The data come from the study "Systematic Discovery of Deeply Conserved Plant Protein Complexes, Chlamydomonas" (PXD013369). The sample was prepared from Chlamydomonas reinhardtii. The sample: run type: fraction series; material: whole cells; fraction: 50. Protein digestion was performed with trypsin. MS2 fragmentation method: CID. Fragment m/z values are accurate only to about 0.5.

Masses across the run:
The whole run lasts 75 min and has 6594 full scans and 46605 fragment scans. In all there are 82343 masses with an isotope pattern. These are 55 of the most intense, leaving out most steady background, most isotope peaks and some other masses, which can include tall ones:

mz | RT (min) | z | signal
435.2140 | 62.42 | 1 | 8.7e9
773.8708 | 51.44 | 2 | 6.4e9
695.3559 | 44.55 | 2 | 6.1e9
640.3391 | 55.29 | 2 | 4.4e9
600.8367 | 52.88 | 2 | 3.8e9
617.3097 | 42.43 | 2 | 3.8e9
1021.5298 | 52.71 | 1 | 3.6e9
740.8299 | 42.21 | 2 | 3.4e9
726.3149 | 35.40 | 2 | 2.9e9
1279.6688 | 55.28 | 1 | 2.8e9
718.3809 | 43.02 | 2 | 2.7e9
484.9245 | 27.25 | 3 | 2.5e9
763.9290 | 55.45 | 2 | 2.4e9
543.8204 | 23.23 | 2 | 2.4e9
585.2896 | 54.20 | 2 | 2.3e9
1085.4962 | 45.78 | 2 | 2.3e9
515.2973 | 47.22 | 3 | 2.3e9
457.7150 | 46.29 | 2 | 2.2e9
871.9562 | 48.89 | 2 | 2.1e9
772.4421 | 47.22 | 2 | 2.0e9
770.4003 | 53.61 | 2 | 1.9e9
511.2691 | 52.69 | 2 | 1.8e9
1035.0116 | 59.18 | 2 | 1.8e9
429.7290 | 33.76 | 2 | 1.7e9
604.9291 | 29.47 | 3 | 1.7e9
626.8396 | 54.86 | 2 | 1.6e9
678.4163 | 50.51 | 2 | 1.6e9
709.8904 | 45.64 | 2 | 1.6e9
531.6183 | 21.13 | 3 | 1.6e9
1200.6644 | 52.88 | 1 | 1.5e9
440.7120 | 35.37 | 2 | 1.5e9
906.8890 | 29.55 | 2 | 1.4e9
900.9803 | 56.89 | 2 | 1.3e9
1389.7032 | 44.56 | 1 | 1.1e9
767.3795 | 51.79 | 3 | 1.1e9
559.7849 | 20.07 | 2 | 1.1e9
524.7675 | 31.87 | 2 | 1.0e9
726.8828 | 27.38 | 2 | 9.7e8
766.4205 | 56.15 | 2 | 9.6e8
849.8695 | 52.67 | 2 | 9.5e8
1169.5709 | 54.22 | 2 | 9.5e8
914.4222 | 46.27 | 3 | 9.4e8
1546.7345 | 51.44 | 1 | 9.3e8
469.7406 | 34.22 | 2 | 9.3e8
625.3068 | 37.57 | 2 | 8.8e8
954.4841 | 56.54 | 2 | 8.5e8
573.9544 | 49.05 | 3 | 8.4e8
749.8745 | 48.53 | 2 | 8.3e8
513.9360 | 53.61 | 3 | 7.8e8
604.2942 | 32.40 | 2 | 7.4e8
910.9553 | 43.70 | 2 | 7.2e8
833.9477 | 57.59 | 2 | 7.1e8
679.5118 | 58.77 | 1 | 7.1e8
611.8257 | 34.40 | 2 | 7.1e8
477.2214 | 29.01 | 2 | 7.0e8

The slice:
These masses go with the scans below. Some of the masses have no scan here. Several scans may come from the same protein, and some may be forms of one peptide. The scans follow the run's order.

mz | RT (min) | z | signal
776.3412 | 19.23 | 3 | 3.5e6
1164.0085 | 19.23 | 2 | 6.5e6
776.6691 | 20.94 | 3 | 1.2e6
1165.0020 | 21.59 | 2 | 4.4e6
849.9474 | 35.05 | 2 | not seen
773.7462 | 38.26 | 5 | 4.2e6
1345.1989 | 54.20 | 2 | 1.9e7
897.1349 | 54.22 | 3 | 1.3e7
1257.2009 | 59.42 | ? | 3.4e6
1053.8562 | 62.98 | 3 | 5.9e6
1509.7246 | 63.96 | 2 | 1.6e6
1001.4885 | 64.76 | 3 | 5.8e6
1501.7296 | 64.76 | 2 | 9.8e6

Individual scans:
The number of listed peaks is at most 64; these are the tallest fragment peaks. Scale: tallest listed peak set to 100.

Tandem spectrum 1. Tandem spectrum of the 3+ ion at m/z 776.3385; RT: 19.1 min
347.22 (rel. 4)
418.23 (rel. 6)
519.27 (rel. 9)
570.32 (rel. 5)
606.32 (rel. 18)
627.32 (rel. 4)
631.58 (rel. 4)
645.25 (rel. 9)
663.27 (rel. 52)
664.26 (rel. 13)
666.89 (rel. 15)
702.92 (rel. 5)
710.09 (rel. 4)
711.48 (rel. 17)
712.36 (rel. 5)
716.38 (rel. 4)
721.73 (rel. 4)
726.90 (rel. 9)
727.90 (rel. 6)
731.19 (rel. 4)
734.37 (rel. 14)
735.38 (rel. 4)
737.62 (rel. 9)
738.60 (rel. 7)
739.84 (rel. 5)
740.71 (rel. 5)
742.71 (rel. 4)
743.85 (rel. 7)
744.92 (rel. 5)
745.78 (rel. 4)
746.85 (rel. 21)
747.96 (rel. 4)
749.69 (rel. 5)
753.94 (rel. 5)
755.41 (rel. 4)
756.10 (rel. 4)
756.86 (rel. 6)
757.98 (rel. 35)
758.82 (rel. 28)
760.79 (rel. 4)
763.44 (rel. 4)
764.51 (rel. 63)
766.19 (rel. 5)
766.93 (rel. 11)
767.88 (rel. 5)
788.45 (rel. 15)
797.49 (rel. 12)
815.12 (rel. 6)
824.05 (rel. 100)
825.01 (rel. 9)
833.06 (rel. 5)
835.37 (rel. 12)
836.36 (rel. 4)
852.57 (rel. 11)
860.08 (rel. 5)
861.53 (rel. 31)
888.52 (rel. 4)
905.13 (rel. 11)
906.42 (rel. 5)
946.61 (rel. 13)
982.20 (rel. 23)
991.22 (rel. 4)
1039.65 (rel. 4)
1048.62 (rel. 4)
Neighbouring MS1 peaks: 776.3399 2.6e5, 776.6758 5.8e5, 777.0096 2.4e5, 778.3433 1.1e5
ID: GGGGGSSSGSSNGATASAAATAGSTADGR (highly likely)
Source protein: FAD-binding PCMH-type domain-containing protein (CHLRE_08g370550v5, A0A2K3DH85)
Annotated peaks: 824.05 b22-H2O(2+), 663.27 y7, 861.53 b23(2+), 982.20 b26-H2O(2+), 746.85 b20(2+), 606.32 y6, 711.48 b19(2+), 788.45 b21-H2O(2+), 666.89 b18-H2O(2+), 734.37 y8, 946.61 b25-H2O(2+), 664.26 y7 iso1, 797.49 b21(2+), 835.37 y9, 905.13 b24(2+), 852.57 b23-H2O(2+), 519.27 y5, 645.25 y7-H2O or y15-H2O(2+), 418.23 y4, 906.42 y10, 716.38 y8-H2O, 888.52 y10-H2O, 347.22 y3, 735.38 y8 iso1, 836.36 y9 iso1

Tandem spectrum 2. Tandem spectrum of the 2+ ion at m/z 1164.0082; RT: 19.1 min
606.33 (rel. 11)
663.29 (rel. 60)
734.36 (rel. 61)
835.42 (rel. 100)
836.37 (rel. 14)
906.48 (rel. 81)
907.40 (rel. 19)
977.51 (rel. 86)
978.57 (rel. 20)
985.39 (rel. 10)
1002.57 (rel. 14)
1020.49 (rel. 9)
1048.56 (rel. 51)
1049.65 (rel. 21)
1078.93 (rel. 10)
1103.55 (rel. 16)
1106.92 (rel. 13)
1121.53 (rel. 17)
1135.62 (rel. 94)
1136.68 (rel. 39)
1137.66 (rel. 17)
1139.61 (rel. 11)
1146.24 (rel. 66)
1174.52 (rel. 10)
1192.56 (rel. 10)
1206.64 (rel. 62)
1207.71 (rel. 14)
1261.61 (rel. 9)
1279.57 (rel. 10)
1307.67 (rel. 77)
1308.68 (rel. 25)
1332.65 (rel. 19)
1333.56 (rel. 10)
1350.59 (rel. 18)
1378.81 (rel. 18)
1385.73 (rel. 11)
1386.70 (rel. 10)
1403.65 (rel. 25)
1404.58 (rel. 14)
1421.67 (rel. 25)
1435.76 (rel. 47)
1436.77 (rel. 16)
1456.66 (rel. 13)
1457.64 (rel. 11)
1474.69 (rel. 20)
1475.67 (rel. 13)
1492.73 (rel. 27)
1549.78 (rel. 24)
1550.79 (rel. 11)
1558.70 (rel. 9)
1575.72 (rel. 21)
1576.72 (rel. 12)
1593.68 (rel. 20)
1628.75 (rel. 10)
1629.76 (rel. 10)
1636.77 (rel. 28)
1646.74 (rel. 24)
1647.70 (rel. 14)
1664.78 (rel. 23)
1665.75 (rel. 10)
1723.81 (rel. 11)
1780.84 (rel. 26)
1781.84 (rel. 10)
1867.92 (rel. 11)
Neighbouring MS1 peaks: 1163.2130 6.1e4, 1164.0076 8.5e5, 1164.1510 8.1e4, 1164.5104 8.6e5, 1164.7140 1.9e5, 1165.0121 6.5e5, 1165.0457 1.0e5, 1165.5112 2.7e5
The same neutral mass as scan 1, at another charge and at about the same time. Recurring here: that scan's y6, y7, y8, y9 and y10.
ID: GGGGGSSSGSSNGATASAAATAGSTADGR (almost certain)
Source protein: FAD-binding PCMH-type domain-containing protein (CHLRE_08g370550v5, A0A2K3DH85)
Annotated peaks: 835.42 y9, 1135.62 y13, 977.51 y11, 906.48 y10, 1307.67 y15, 1206.64 y14, 734.36 y8, 663.29 y7, 1048.56 y12, 1435.76 y17, 1136.68 y13 iso1, 1636.77 y19, 1492.73 b20, 1780.84 y21, 1308.68 y15 iso1, 1403.65 b19-H2O, 1421.67 b19, 1646.74 b22-H2O, 1549.78 y18, 1664.78 b22, 1049.65 y12 iso1, 1575.72 b21-H2O, 1593.68 b21, 978.57 y11 iso1, 1474.69 b20-H2O, 907.40 y10 iso1, 1332.65 b18-H2O, 1378.81 y16, 1350.59 b18, 1121.53 b15, 1103.55 b15-H2O, 1436.77 y17 iso1, 1207.71 y14 iso1, 836.37 y9 iso1, 1550.79 y18 iso1, 1723.81 y20, 1867.92 y22, 606.33 y6, 1279.57 b17, 1192.56 b16, 1174.52 b16-H2O, 1665.75 b22 iso1, 1781.84 y21 iso1, 1261.61 b17-H2O, 1020.49 b14

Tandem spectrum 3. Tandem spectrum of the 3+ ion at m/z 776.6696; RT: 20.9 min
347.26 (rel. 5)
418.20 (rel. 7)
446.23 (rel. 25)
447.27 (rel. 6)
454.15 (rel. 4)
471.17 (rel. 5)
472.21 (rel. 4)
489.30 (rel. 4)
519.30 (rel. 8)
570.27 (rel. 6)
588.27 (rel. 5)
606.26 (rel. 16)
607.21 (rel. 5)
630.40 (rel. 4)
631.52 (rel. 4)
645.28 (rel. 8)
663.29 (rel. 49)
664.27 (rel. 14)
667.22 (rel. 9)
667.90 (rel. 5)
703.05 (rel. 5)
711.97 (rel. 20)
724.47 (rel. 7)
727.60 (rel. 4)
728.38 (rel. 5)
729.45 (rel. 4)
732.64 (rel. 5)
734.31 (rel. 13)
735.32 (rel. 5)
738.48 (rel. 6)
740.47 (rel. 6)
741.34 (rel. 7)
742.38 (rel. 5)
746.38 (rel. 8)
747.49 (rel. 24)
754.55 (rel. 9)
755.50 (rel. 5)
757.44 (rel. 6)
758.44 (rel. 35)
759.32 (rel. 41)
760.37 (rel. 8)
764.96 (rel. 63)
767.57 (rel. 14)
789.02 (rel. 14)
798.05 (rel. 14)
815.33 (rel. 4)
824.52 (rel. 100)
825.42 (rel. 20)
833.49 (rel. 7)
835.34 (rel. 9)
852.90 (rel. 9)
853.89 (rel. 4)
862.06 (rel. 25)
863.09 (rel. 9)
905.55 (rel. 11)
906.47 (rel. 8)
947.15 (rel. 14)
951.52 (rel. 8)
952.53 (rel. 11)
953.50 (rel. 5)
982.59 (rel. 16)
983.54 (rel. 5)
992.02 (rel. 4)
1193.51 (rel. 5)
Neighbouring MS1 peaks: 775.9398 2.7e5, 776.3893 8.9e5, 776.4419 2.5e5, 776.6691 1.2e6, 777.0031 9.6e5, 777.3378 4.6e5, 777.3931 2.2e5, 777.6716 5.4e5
Relative to scan 2, the neutral mass is about 0.99 Da heavier. Recurring here: scan 2's y6, y7, y8 and y9.
ID: GGGGGSSSGSSN(deam)GATASAAATAGSTADGR (more likely than not)
Source protein: FAD-binding PCMH-type domain-containing protein (CHLRE_08g370550v5, A0A2K3DH85), if the peptide is right
Annotated peaks: 824.52 b22-H2O(2+), 663.29 y7, 862.06 b23(2+), 747.49 b20(2+), 711.97 b19(2+), 606.26 y6, 982.59 b26-H2O(2+), 798.05 b21(2+), 789.02 b21-H2O(2+), 947.15 b25-H2O(2+), 664.27 y7 iso1, 734.31 y8, 905.55 b24(2+), 835.34 y9, 667.22 b18-H2O(2+), 852.90 b23-H2O(2+), 645.28 y7-H2O or y15-H2O(2+), 519.30 y5, 833.49 b22(2+), 347.26 y3, 735.32 y8 iso1, 607.21 y6 iso1, 1193.51 b16, 489.30 y11(2+)

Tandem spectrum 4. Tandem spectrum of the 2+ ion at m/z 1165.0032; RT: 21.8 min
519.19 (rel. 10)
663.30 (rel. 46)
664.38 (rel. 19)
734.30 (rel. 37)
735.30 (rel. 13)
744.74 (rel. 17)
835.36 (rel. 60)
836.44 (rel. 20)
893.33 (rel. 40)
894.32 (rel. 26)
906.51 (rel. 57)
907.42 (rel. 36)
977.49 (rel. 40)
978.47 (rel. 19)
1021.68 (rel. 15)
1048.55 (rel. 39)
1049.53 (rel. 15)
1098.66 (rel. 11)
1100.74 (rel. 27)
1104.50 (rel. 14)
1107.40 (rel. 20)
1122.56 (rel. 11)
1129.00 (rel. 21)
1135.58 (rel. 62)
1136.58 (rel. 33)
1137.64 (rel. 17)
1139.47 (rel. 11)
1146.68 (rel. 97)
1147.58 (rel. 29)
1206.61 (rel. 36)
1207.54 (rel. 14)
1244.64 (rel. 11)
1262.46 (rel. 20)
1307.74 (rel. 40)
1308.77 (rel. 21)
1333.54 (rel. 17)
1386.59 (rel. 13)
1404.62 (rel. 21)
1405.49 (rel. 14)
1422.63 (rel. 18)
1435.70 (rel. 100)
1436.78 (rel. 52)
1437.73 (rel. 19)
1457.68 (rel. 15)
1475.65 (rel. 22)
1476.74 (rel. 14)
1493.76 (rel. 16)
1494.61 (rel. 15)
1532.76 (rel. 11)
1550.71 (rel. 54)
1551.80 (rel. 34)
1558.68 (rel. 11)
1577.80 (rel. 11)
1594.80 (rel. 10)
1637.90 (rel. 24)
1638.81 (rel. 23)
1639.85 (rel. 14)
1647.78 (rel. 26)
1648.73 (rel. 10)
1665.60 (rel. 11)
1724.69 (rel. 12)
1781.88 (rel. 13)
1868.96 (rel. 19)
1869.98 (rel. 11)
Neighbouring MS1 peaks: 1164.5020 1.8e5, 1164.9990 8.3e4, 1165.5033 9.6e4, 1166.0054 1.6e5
ID: GGGGGSSSGSSN(deam)GATASAAATAGSTADGR as its M+1 isotope (highly likely)
Source protein: FAD-binding PCMH-type domain-containing protein (CHLRE_08g370550v5, A0A2K3DH85)
Annotated peaks: 1435.70 y17, 1135.58 y13, 835.36 y9, 906.51 y10, 1550.71 y18, 1436.78 y17 iso1, 663.30 y7, 893.33 b12, 1307.74 y15, 977.49 y11, 1048.55 y12, 734.30 y8, 1206.61 y14, 907.42 y10 iso1, 1551.80 y18 iso1, 1136.58 y13 iso1, 1647.78 b22-H2O, 894.32 b12 iso1, 1637.90 y19, 1638.81 y19 iso1, 1475.65 b20-H2O, 1308.77 y15 iso1, 1404.62 b19-H2O, 1262.46 b17-H2O, 836.44 y9 iso1, 664.38 y7 iso1, 1868.96 y22, 1422.63 b19, 1333.54 b18-H2O, 1493.76 b20, 1049.53 y12 iso1, 1494.61 b20 iso1, 1207.54 y14 iso1, 1405.49 b19-H2O iso1, 1476.74 b20-H2O iso1, 1104.50 b15-H2O, 1781.88 y21, 735.30 y8 iso1, 1724.69 y20, 1869.98 y22 iso1, 1532.76 y18-H2O, 1098.66 y27-H2O(2+), 1665.60 b22, 1122.56 b15, 1594.80 b21, 519.19 y5

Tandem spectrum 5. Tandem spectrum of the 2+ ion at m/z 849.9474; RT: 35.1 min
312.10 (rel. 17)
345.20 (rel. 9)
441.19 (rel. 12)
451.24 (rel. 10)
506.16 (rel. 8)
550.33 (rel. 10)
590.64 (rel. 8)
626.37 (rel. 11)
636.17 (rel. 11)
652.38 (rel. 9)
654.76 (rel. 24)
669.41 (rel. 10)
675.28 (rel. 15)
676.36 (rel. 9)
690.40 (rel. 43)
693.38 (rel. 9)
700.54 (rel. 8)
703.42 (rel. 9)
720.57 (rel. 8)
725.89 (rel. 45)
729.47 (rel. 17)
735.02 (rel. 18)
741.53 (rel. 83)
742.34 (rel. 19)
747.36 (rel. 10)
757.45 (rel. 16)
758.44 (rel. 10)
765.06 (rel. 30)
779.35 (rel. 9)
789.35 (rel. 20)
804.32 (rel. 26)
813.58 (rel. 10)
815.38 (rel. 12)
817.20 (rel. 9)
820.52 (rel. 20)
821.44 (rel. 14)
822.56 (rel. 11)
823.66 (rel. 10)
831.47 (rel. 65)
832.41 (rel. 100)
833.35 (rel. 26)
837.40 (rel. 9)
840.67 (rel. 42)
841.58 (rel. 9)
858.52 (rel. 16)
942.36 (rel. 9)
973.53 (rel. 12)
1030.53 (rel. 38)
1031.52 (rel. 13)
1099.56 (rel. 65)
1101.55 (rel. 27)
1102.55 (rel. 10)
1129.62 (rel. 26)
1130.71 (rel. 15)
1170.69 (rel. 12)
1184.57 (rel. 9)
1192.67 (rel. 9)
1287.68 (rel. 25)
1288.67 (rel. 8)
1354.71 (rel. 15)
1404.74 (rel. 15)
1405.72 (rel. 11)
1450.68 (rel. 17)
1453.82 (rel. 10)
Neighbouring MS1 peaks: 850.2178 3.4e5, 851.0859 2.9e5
ID: AVAGLGEAGDTGGGAAVVAR (highly likely)
Source protein: FAD-binding PCMH-type domain-containing protein (CHLRE_08g370550v5, A0A2K3DH85)
Annotated peaks: 840.67 parent-H2O(2+), 1030.53 y12, 765.06 y18(2+), 1101.55 y13, 1287.68 y15, 729.47 y17(2+), 858.52 y10, 757.45 y9, 1354.71 b17, 1031.52 y12 iso1, 973.53 y11, 626.37 y7-NH3, 1453.82 b18, 669.41 b8, 1102.55 y13 iso1, 451.24 b6-H2O, 1184.57 b15, 345.20 y3, 942.36 b11, 1288.67 y15 iso1, 700.54 y8

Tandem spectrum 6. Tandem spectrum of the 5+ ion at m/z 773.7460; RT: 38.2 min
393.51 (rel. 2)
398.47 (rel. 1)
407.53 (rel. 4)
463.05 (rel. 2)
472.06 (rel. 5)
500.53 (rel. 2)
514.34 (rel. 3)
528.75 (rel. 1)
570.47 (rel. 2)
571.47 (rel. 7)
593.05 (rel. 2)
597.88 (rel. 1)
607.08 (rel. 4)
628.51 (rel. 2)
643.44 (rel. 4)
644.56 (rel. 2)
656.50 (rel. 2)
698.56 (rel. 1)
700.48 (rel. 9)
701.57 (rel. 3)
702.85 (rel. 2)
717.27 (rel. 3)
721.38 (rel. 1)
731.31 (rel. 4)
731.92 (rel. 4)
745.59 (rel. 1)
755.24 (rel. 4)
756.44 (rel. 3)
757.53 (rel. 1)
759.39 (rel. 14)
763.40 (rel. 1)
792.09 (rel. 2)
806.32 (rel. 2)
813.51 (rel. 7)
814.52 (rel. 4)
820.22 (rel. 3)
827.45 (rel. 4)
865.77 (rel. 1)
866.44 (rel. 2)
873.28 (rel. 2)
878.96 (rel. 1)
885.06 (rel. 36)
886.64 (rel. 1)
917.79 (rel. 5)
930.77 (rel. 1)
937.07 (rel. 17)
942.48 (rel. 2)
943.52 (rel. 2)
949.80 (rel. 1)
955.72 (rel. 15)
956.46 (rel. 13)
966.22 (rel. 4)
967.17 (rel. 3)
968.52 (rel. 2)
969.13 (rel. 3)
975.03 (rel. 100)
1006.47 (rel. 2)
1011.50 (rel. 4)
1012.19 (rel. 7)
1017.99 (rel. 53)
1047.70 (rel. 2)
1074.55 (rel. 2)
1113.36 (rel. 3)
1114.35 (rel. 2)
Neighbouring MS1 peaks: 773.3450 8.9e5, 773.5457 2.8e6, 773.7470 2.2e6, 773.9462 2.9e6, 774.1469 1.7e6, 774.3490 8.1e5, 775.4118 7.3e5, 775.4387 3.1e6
ID: GRGGGEEGLEGGGVGDDRQFYMVVETHGSDADHDTQK as its M+2 isotope (almost certain)
Source protein: FAD-binding PCMH-type domain-containing protein (CHLRE_08g370550v5, A0A2K3DH85)
Annotated peaks: 955.72 y26(3+), 700.48 b8, 813.51 b9, 607.08 b14(2+), 966.22 b20(2+), 643.44 b7, 701.57 b8 iso1, 514.34 b6, 1047.70 b21(2+), 942.48 b10, 943.52 b10 iso1

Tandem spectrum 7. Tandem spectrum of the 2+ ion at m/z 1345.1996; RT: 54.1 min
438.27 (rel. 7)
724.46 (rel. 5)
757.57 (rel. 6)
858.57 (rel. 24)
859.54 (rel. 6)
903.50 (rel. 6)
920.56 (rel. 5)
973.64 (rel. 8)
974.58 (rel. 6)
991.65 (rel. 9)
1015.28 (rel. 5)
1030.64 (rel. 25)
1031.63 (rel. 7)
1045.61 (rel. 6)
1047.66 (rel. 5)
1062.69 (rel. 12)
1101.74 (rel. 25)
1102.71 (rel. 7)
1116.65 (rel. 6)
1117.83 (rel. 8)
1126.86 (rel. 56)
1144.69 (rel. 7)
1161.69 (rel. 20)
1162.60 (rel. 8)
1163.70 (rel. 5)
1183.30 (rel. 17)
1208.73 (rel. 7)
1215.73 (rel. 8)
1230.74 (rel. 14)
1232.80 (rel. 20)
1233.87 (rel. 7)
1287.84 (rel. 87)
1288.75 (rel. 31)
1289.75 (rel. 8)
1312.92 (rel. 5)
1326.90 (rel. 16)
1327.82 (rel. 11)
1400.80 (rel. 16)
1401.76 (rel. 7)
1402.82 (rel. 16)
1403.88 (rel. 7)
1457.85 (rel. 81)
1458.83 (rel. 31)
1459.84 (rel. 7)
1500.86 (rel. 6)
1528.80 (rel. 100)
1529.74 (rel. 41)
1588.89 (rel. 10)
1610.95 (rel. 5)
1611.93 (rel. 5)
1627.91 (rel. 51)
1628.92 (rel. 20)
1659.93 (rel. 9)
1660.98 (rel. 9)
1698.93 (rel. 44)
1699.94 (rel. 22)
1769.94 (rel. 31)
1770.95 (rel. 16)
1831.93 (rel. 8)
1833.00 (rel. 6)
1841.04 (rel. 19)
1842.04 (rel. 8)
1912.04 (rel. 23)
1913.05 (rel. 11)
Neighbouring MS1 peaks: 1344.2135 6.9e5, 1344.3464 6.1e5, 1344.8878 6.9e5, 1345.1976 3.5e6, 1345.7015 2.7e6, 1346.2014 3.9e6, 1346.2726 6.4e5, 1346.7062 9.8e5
Relative to scan 5, the neutral mass is about 990.50 Da heavier. The peaks in common include scan 5's y9, y10, y12, y13 and y15. Moved by the same mass: scan 5's b8 to 1659.93 (b18 here).
ID: NPLLPQDAAAAVAGLGEAGDTGGGAAVVAR (almost certain)
Source protein: FAD-binding PCMH-type domain-containing protein (CHLRE_08g370550v5, A0A2K3DH85)
Annotated peaks: 1528.80 y18, 1287.84 y15, 1457.85 y17, 1126.86 y26(2+), 1627.91 y19, 1698.93 y20, 1529.74 y18 iso1, 1769.94 y21, 1458.83 y17 iso1, 1288.75 y15 iso1, 1101.74 y13, 1030.64 y12, 858.57 y10, 1912.04 y23, 1161.69 b12, 1232.80 b13, 1628.92 y19 iso1, 1841.04 y22, 1183.30 y27(2+), 1400.80 y16, 1402.82 b15, 1770.95 y21 iso1, 1230.74 y14, 1062.69 b11, 1913.05 y23 iso1, 1588.89 b17, 1659.93 b18, 1660.98 b18 iso1, 991.65 b10, 1215.73 b13-NH3, 1117.83 y26-H2O(2+), 1842.04 y22 iso1, 1289.75 b14, 1831.93 b20, 1162.60 b12 iso1, 1459.84 b16, 1102.71 y13 iso1, 1233.87 b13 iso1, 1401.76 y16 iso1, 1144.69 b12-NH3, 1403.88 b15 iso1, 1031.63 y12 iso1, 438.27 b4, 1045.61 b11-NH3, 757.57 y9, 859.54 y10 iso1, 903.50 b9-NH3, 1833.00 b20 iso1, 920.56 b9, 1611.93 y19-NH3 iso1, 1610.95 y19-NH3

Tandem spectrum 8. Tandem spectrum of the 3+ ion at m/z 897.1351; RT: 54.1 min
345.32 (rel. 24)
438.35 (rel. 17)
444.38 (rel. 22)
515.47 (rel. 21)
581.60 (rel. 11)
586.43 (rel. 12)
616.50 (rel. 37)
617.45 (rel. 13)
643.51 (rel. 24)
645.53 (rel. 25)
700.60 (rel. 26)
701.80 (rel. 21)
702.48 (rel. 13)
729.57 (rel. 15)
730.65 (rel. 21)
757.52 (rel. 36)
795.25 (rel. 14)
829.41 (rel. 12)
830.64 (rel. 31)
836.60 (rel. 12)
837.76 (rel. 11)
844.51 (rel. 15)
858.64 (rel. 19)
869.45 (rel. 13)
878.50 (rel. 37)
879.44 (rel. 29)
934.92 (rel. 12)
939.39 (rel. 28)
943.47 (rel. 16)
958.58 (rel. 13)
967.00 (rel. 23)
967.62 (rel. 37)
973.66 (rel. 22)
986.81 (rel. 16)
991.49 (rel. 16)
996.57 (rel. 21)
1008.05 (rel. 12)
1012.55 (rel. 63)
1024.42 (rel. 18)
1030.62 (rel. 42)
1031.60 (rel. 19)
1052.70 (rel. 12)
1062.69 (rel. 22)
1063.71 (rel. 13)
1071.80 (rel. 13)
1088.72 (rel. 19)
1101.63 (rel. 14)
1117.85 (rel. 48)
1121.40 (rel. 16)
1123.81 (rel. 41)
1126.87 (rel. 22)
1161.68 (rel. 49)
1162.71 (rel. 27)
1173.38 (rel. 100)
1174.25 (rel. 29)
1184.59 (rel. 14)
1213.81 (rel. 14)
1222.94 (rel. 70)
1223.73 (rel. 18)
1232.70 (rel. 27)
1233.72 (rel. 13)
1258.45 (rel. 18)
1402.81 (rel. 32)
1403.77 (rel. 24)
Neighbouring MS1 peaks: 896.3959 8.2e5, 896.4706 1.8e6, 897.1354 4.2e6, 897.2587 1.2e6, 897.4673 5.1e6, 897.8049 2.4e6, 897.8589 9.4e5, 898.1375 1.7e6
The same neutral mass as scan 7, at another charge and at about the same time. Shared peaks include that scan's b12, b13, b15, y9, y10, y12, y13 and y26(2+).
ID: NPLLPQDAAAAVAGLGEAGDTGGGAAVVAR (almost certain)
Source protein: FAD-binding PCMH-type domain-containing protein (CHLRE_08g370550v5, A0A2K3DH85)
Annotated peaks: 1173.38 b27(2+), 1222.94 b28(2+), 1012.55 y12-H2O, 1161.68 b12, 1030.62 y12, 1123.81 b26(2+), 757.52 y9, 1402.81 b15, 830.64 b18(2+), 1232.70 b13, 1162.71 b12 iso1, 700.60 y8, 645.53 b6-H2O or b14(2+), 1403.77 b15 iso1, 643.51 y7, 345.32 y3, 967.00 b21(2+), 973.66 y11, 1062.69 b11, 1126.87 y26(2+), 444.38 y4, 515.47 y5, 730.65 b16(2+), 1031.60 y12 iso1, 858.64 y10, 1024.42 b23(2+), 1258.45 b29(2+), 438.35 b4, 986.81 b22-H2O(2+), 991.49 b10, 729.57 y17(2+), 795.25 b17(2+), 1101.63 y13, 1213.81 b28-H2O(2+), 1233.72 b13 iso1, 1063.71 b11 iso1, 1052.70 b24(2+), 586.43 y6

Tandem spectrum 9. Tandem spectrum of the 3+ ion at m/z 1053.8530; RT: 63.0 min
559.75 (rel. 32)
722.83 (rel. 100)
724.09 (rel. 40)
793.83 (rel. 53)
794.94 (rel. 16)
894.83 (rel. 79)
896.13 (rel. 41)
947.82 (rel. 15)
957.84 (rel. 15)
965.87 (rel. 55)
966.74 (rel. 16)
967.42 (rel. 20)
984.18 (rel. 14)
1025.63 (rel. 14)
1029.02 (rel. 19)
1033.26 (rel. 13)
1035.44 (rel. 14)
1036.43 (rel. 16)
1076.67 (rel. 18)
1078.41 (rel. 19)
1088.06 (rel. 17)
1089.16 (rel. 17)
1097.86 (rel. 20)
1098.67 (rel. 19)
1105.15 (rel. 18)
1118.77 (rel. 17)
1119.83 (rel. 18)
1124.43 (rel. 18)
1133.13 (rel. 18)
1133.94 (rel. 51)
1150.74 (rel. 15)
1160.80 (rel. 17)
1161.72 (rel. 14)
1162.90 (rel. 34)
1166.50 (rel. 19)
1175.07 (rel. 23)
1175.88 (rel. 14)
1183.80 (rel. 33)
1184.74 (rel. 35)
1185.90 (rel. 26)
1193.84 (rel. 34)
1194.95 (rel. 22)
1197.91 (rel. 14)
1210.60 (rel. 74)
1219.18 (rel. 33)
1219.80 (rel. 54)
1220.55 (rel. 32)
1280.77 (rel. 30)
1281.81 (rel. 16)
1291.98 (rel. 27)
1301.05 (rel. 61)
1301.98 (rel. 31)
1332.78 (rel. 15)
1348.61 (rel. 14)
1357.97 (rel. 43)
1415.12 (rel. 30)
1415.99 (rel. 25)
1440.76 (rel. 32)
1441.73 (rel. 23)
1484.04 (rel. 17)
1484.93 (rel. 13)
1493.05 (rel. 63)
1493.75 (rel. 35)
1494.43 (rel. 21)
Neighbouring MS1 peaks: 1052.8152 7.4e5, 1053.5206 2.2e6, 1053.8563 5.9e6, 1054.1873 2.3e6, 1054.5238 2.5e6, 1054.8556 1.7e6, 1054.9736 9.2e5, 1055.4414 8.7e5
ID: RMLGEVLSAVEFLDSAC(cam)SDLATAYLDGVR as its M+1 isotope (almost certain)
Source protein: FAD-binding PCMH-type domain-containing protein (CHLRE_08g370550v5, A0A2K3DH85)
Annotated peaks: 722.83 y6, 894.83 y8, 1493.05 b28(2+), 1301.05 b24(2+), 965.87 y9, 793.83 y7, 1193.84 y11, 1219.18 b23(2+), 1183.80 b22(2+), 1440.76 y13, 559.75 y5, 1280.77 y12, 1415.12 b26(2+), 1291.98 b24-H2O(2+), 1441.73 y13 iso1, 1175.07 b22-H2O(2+), 1194.95 y11 iso1, 1097.86 b20(2+), 1124.43 b21-H2O(2+), 1484.04 b28-H2O(2+), 794.94 y7 iso1, 1281.81 y12 iso1, 966.74 y9 iso1, 957.84 b9, 947.82 y9-H2O, 1348.61 b25-H2O(2+)

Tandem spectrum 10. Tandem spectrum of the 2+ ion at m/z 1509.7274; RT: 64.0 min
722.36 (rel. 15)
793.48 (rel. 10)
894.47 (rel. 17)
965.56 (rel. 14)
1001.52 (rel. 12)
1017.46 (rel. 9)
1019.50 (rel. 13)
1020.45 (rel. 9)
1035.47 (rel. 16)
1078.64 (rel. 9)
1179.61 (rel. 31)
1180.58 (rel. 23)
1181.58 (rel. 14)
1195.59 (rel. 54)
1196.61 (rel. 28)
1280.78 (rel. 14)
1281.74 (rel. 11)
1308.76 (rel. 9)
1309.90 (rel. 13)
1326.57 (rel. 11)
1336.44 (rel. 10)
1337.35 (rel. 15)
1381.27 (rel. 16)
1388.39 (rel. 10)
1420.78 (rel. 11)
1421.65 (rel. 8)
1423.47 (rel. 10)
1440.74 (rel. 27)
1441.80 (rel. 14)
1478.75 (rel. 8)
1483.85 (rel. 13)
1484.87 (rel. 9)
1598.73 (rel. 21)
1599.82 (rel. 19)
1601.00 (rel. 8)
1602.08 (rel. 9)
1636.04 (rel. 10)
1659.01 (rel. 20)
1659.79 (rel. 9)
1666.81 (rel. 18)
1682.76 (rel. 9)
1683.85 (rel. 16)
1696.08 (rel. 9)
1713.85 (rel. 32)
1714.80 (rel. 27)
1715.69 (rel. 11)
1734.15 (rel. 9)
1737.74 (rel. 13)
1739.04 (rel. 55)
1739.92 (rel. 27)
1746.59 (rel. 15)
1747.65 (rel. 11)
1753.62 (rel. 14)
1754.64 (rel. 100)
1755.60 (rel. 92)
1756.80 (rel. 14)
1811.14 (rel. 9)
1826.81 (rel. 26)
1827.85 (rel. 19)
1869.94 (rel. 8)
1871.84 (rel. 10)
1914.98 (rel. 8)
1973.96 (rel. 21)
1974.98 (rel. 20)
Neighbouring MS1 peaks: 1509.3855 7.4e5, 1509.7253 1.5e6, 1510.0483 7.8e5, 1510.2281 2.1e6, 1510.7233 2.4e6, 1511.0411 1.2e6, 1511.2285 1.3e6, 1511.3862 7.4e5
ID: M(ox)LGEVLSAVEFLDSAC(cam)SDLATAYLDGVR (highly likely)
Source protein: FAD-binding PCMH-type domain-containing protein (CHLRE_08g370550v5, A0A2K3DH85)
Annotated peaks: 1713.85 y16, 1714.80 y16 iso1, 1440.74 y13, 1826.81 y17, 1973.96 y18, 1598.73 y15, 1974.98 y18 iso1, 1599.82 y15 iso1, 1827.85 y17 iso1, 894.47 y8, 722.36 y6, 965.56 y9, 1280.78 y12, 1441.80 y13 iso1, 1281.74 y12 iso1, 1420.78 b13, 793.48 y7, 1017.46 a10, 1078.64 y10, 1421.65 b13 iso1

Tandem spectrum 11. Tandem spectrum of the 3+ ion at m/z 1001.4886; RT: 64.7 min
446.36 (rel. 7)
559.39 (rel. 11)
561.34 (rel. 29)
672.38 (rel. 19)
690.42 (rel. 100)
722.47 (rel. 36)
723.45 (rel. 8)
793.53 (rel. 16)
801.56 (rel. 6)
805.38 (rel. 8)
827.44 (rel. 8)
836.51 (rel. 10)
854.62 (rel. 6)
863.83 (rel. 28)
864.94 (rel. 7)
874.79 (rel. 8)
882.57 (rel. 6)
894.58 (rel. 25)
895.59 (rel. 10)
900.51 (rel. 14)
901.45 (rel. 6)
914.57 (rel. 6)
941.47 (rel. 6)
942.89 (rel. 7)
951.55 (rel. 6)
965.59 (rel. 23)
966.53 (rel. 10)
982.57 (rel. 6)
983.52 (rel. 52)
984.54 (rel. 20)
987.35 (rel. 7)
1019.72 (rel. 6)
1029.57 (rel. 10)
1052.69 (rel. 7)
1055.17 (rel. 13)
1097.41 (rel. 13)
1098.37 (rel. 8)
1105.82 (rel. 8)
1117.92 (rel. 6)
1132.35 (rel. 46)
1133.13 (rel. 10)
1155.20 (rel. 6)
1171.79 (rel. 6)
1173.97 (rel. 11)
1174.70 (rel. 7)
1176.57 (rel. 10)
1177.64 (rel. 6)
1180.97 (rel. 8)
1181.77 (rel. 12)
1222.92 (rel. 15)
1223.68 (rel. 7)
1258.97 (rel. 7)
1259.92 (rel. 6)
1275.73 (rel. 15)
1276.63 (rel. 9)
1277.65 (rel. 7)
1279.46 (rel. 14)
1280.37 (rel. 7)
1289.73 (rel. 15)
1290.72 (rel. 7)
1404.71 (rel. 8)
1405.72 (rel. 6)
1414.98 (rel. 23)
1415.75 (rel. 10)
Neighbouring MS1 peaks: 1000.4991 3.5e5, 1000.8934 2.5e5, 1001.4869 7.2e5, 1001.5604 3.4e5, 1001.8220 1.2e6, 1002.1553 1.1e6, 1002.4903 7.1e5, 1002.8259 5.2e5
Compared with scan 10, this peptide measures about 16.00 Da lighter. Recurring here: that scan's y6, y7, y8 and y9. Moved by the same mass: that scan's b13 to 1404.71.
ID: MLGEVLSAVEFLDSAC(cam)SDLATAYLDGVR (almost certain)
Source protein: FAD-binding PCMH-type domain-containing protein (CHLRE_08g370550v5, A0A2K3DH85)
Annotated peaks: 1132.35 b22-H2O(2+), 722.47 y6, 894.58 y8, 965.59 y9, 1414.98 b27(2+), 793.53 y7, 1222.92 b23(2+), 1289.73 b12, 900.51 b9, 1279.46 b24(2+), 1055.17 b20(2+), 559.39 y5, 1029.57 b10, 1176.57 b11, 895.59 y8 iso1, 966.53 y9 iso1, 723.45 y6 iso1, 1404.71 b13, 1105.82 b21(2+), 446.36 y4, 1290.72 b12 iso1, 1171.79 y22-H2O(2+), 801.56 b8, 882.57 b9-H2O, 901.45 b9 iso1, 1177.64 b11 iso1, 1019.72 b19(2+)

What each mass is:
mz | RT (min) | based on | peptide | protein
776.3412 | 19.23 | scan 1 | GGGGGSSSGSSNGATASAAATAGSTADGR | FAD-binding PCMH-type domain-containing protein (A0A2K3DH85)
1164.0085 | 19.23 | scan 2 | GGGGGSSSGSSNGATASAAATAGSTADGR | FAD-binding PCMH-type domain-containing protein (A0A2K3DH85)
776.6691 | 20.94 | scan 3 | GGGGGSSSGSSN(deam)GATASAAATAGSTADGR (uncertain) | FAD-binding PCMH-type domain-containing protein (A0A2K3DH85), if the peptide is right
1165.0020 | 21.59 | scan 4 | GGGGGSSSGSSN(deam)GATASAAATAGSTADGR as its M+1 isotope | FAD-binding PCMH-type domain-containing protein (A0A2K3DH85)
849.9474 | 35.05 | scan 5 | AVAGLGEAGDTGGGAAVVAR | FAD-binding PCMH-type domain-containing protein (A0A2K3DH85)
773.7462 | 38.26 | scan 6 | GRGGGEEGLEGGGVGDDRQFYMVVETHGSDADHDTQK as its M+2 isotope | FAD-binding PCMH-type domain-containing protein (A0A2K3DH85)
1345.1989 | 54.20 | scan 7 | NPLLPQDAAAAVAGLGEAGDTGGGAAVVAR | FAD-binding PCMH-type domain-containing protein (A0A2K3DH85)
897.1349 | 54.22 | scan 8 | NPLLPQDAAAAVAGLGEAGDTGGGAAVVAR | FAD-binding PCMH-type domain-containing protein (A0A2K3DH85)
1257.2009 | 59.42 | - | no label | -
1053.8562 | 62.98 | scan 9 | RMLGEVLSAVEFLDSAC(cam)SDLATAYLDGVR as its M+1 isotope | FAD-binding PCMH-type domain-containing protein (A0A2K3DH85)
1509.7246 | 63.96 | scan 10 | M(ox)LGEVLSAVEFLDSAC(cam)SDLATAYLDGVR | FAD-binding PCMH-type domain-containing protein (A0A2K3DH85)
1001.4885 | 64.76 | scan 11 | MLGEVLSAVEFLDSAC(cam)SDLATAYLDGVR | FAD-binding PCMH-type domain-containing protein (A0A2K3DH85)
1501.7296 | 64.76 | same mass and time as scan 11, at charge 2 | MLGEVLSAVEFLDSAC(cam)SDLATAYLDGVR | FAD-binding PCMH-type domain-containing protein (A0A2K3DH85)

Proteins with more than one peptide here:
- Scans 1, 2, 4, 5, 6, 7, 8, 9, 10 and 11: 6 peptides of FAD-binding PCMH-type domain-containing protein (CHLRE_08g370550v5, A0A2K3DH85). These scans cover residues 201-229 and 296-391 of its 596 residues. Scan 3 may belong here too.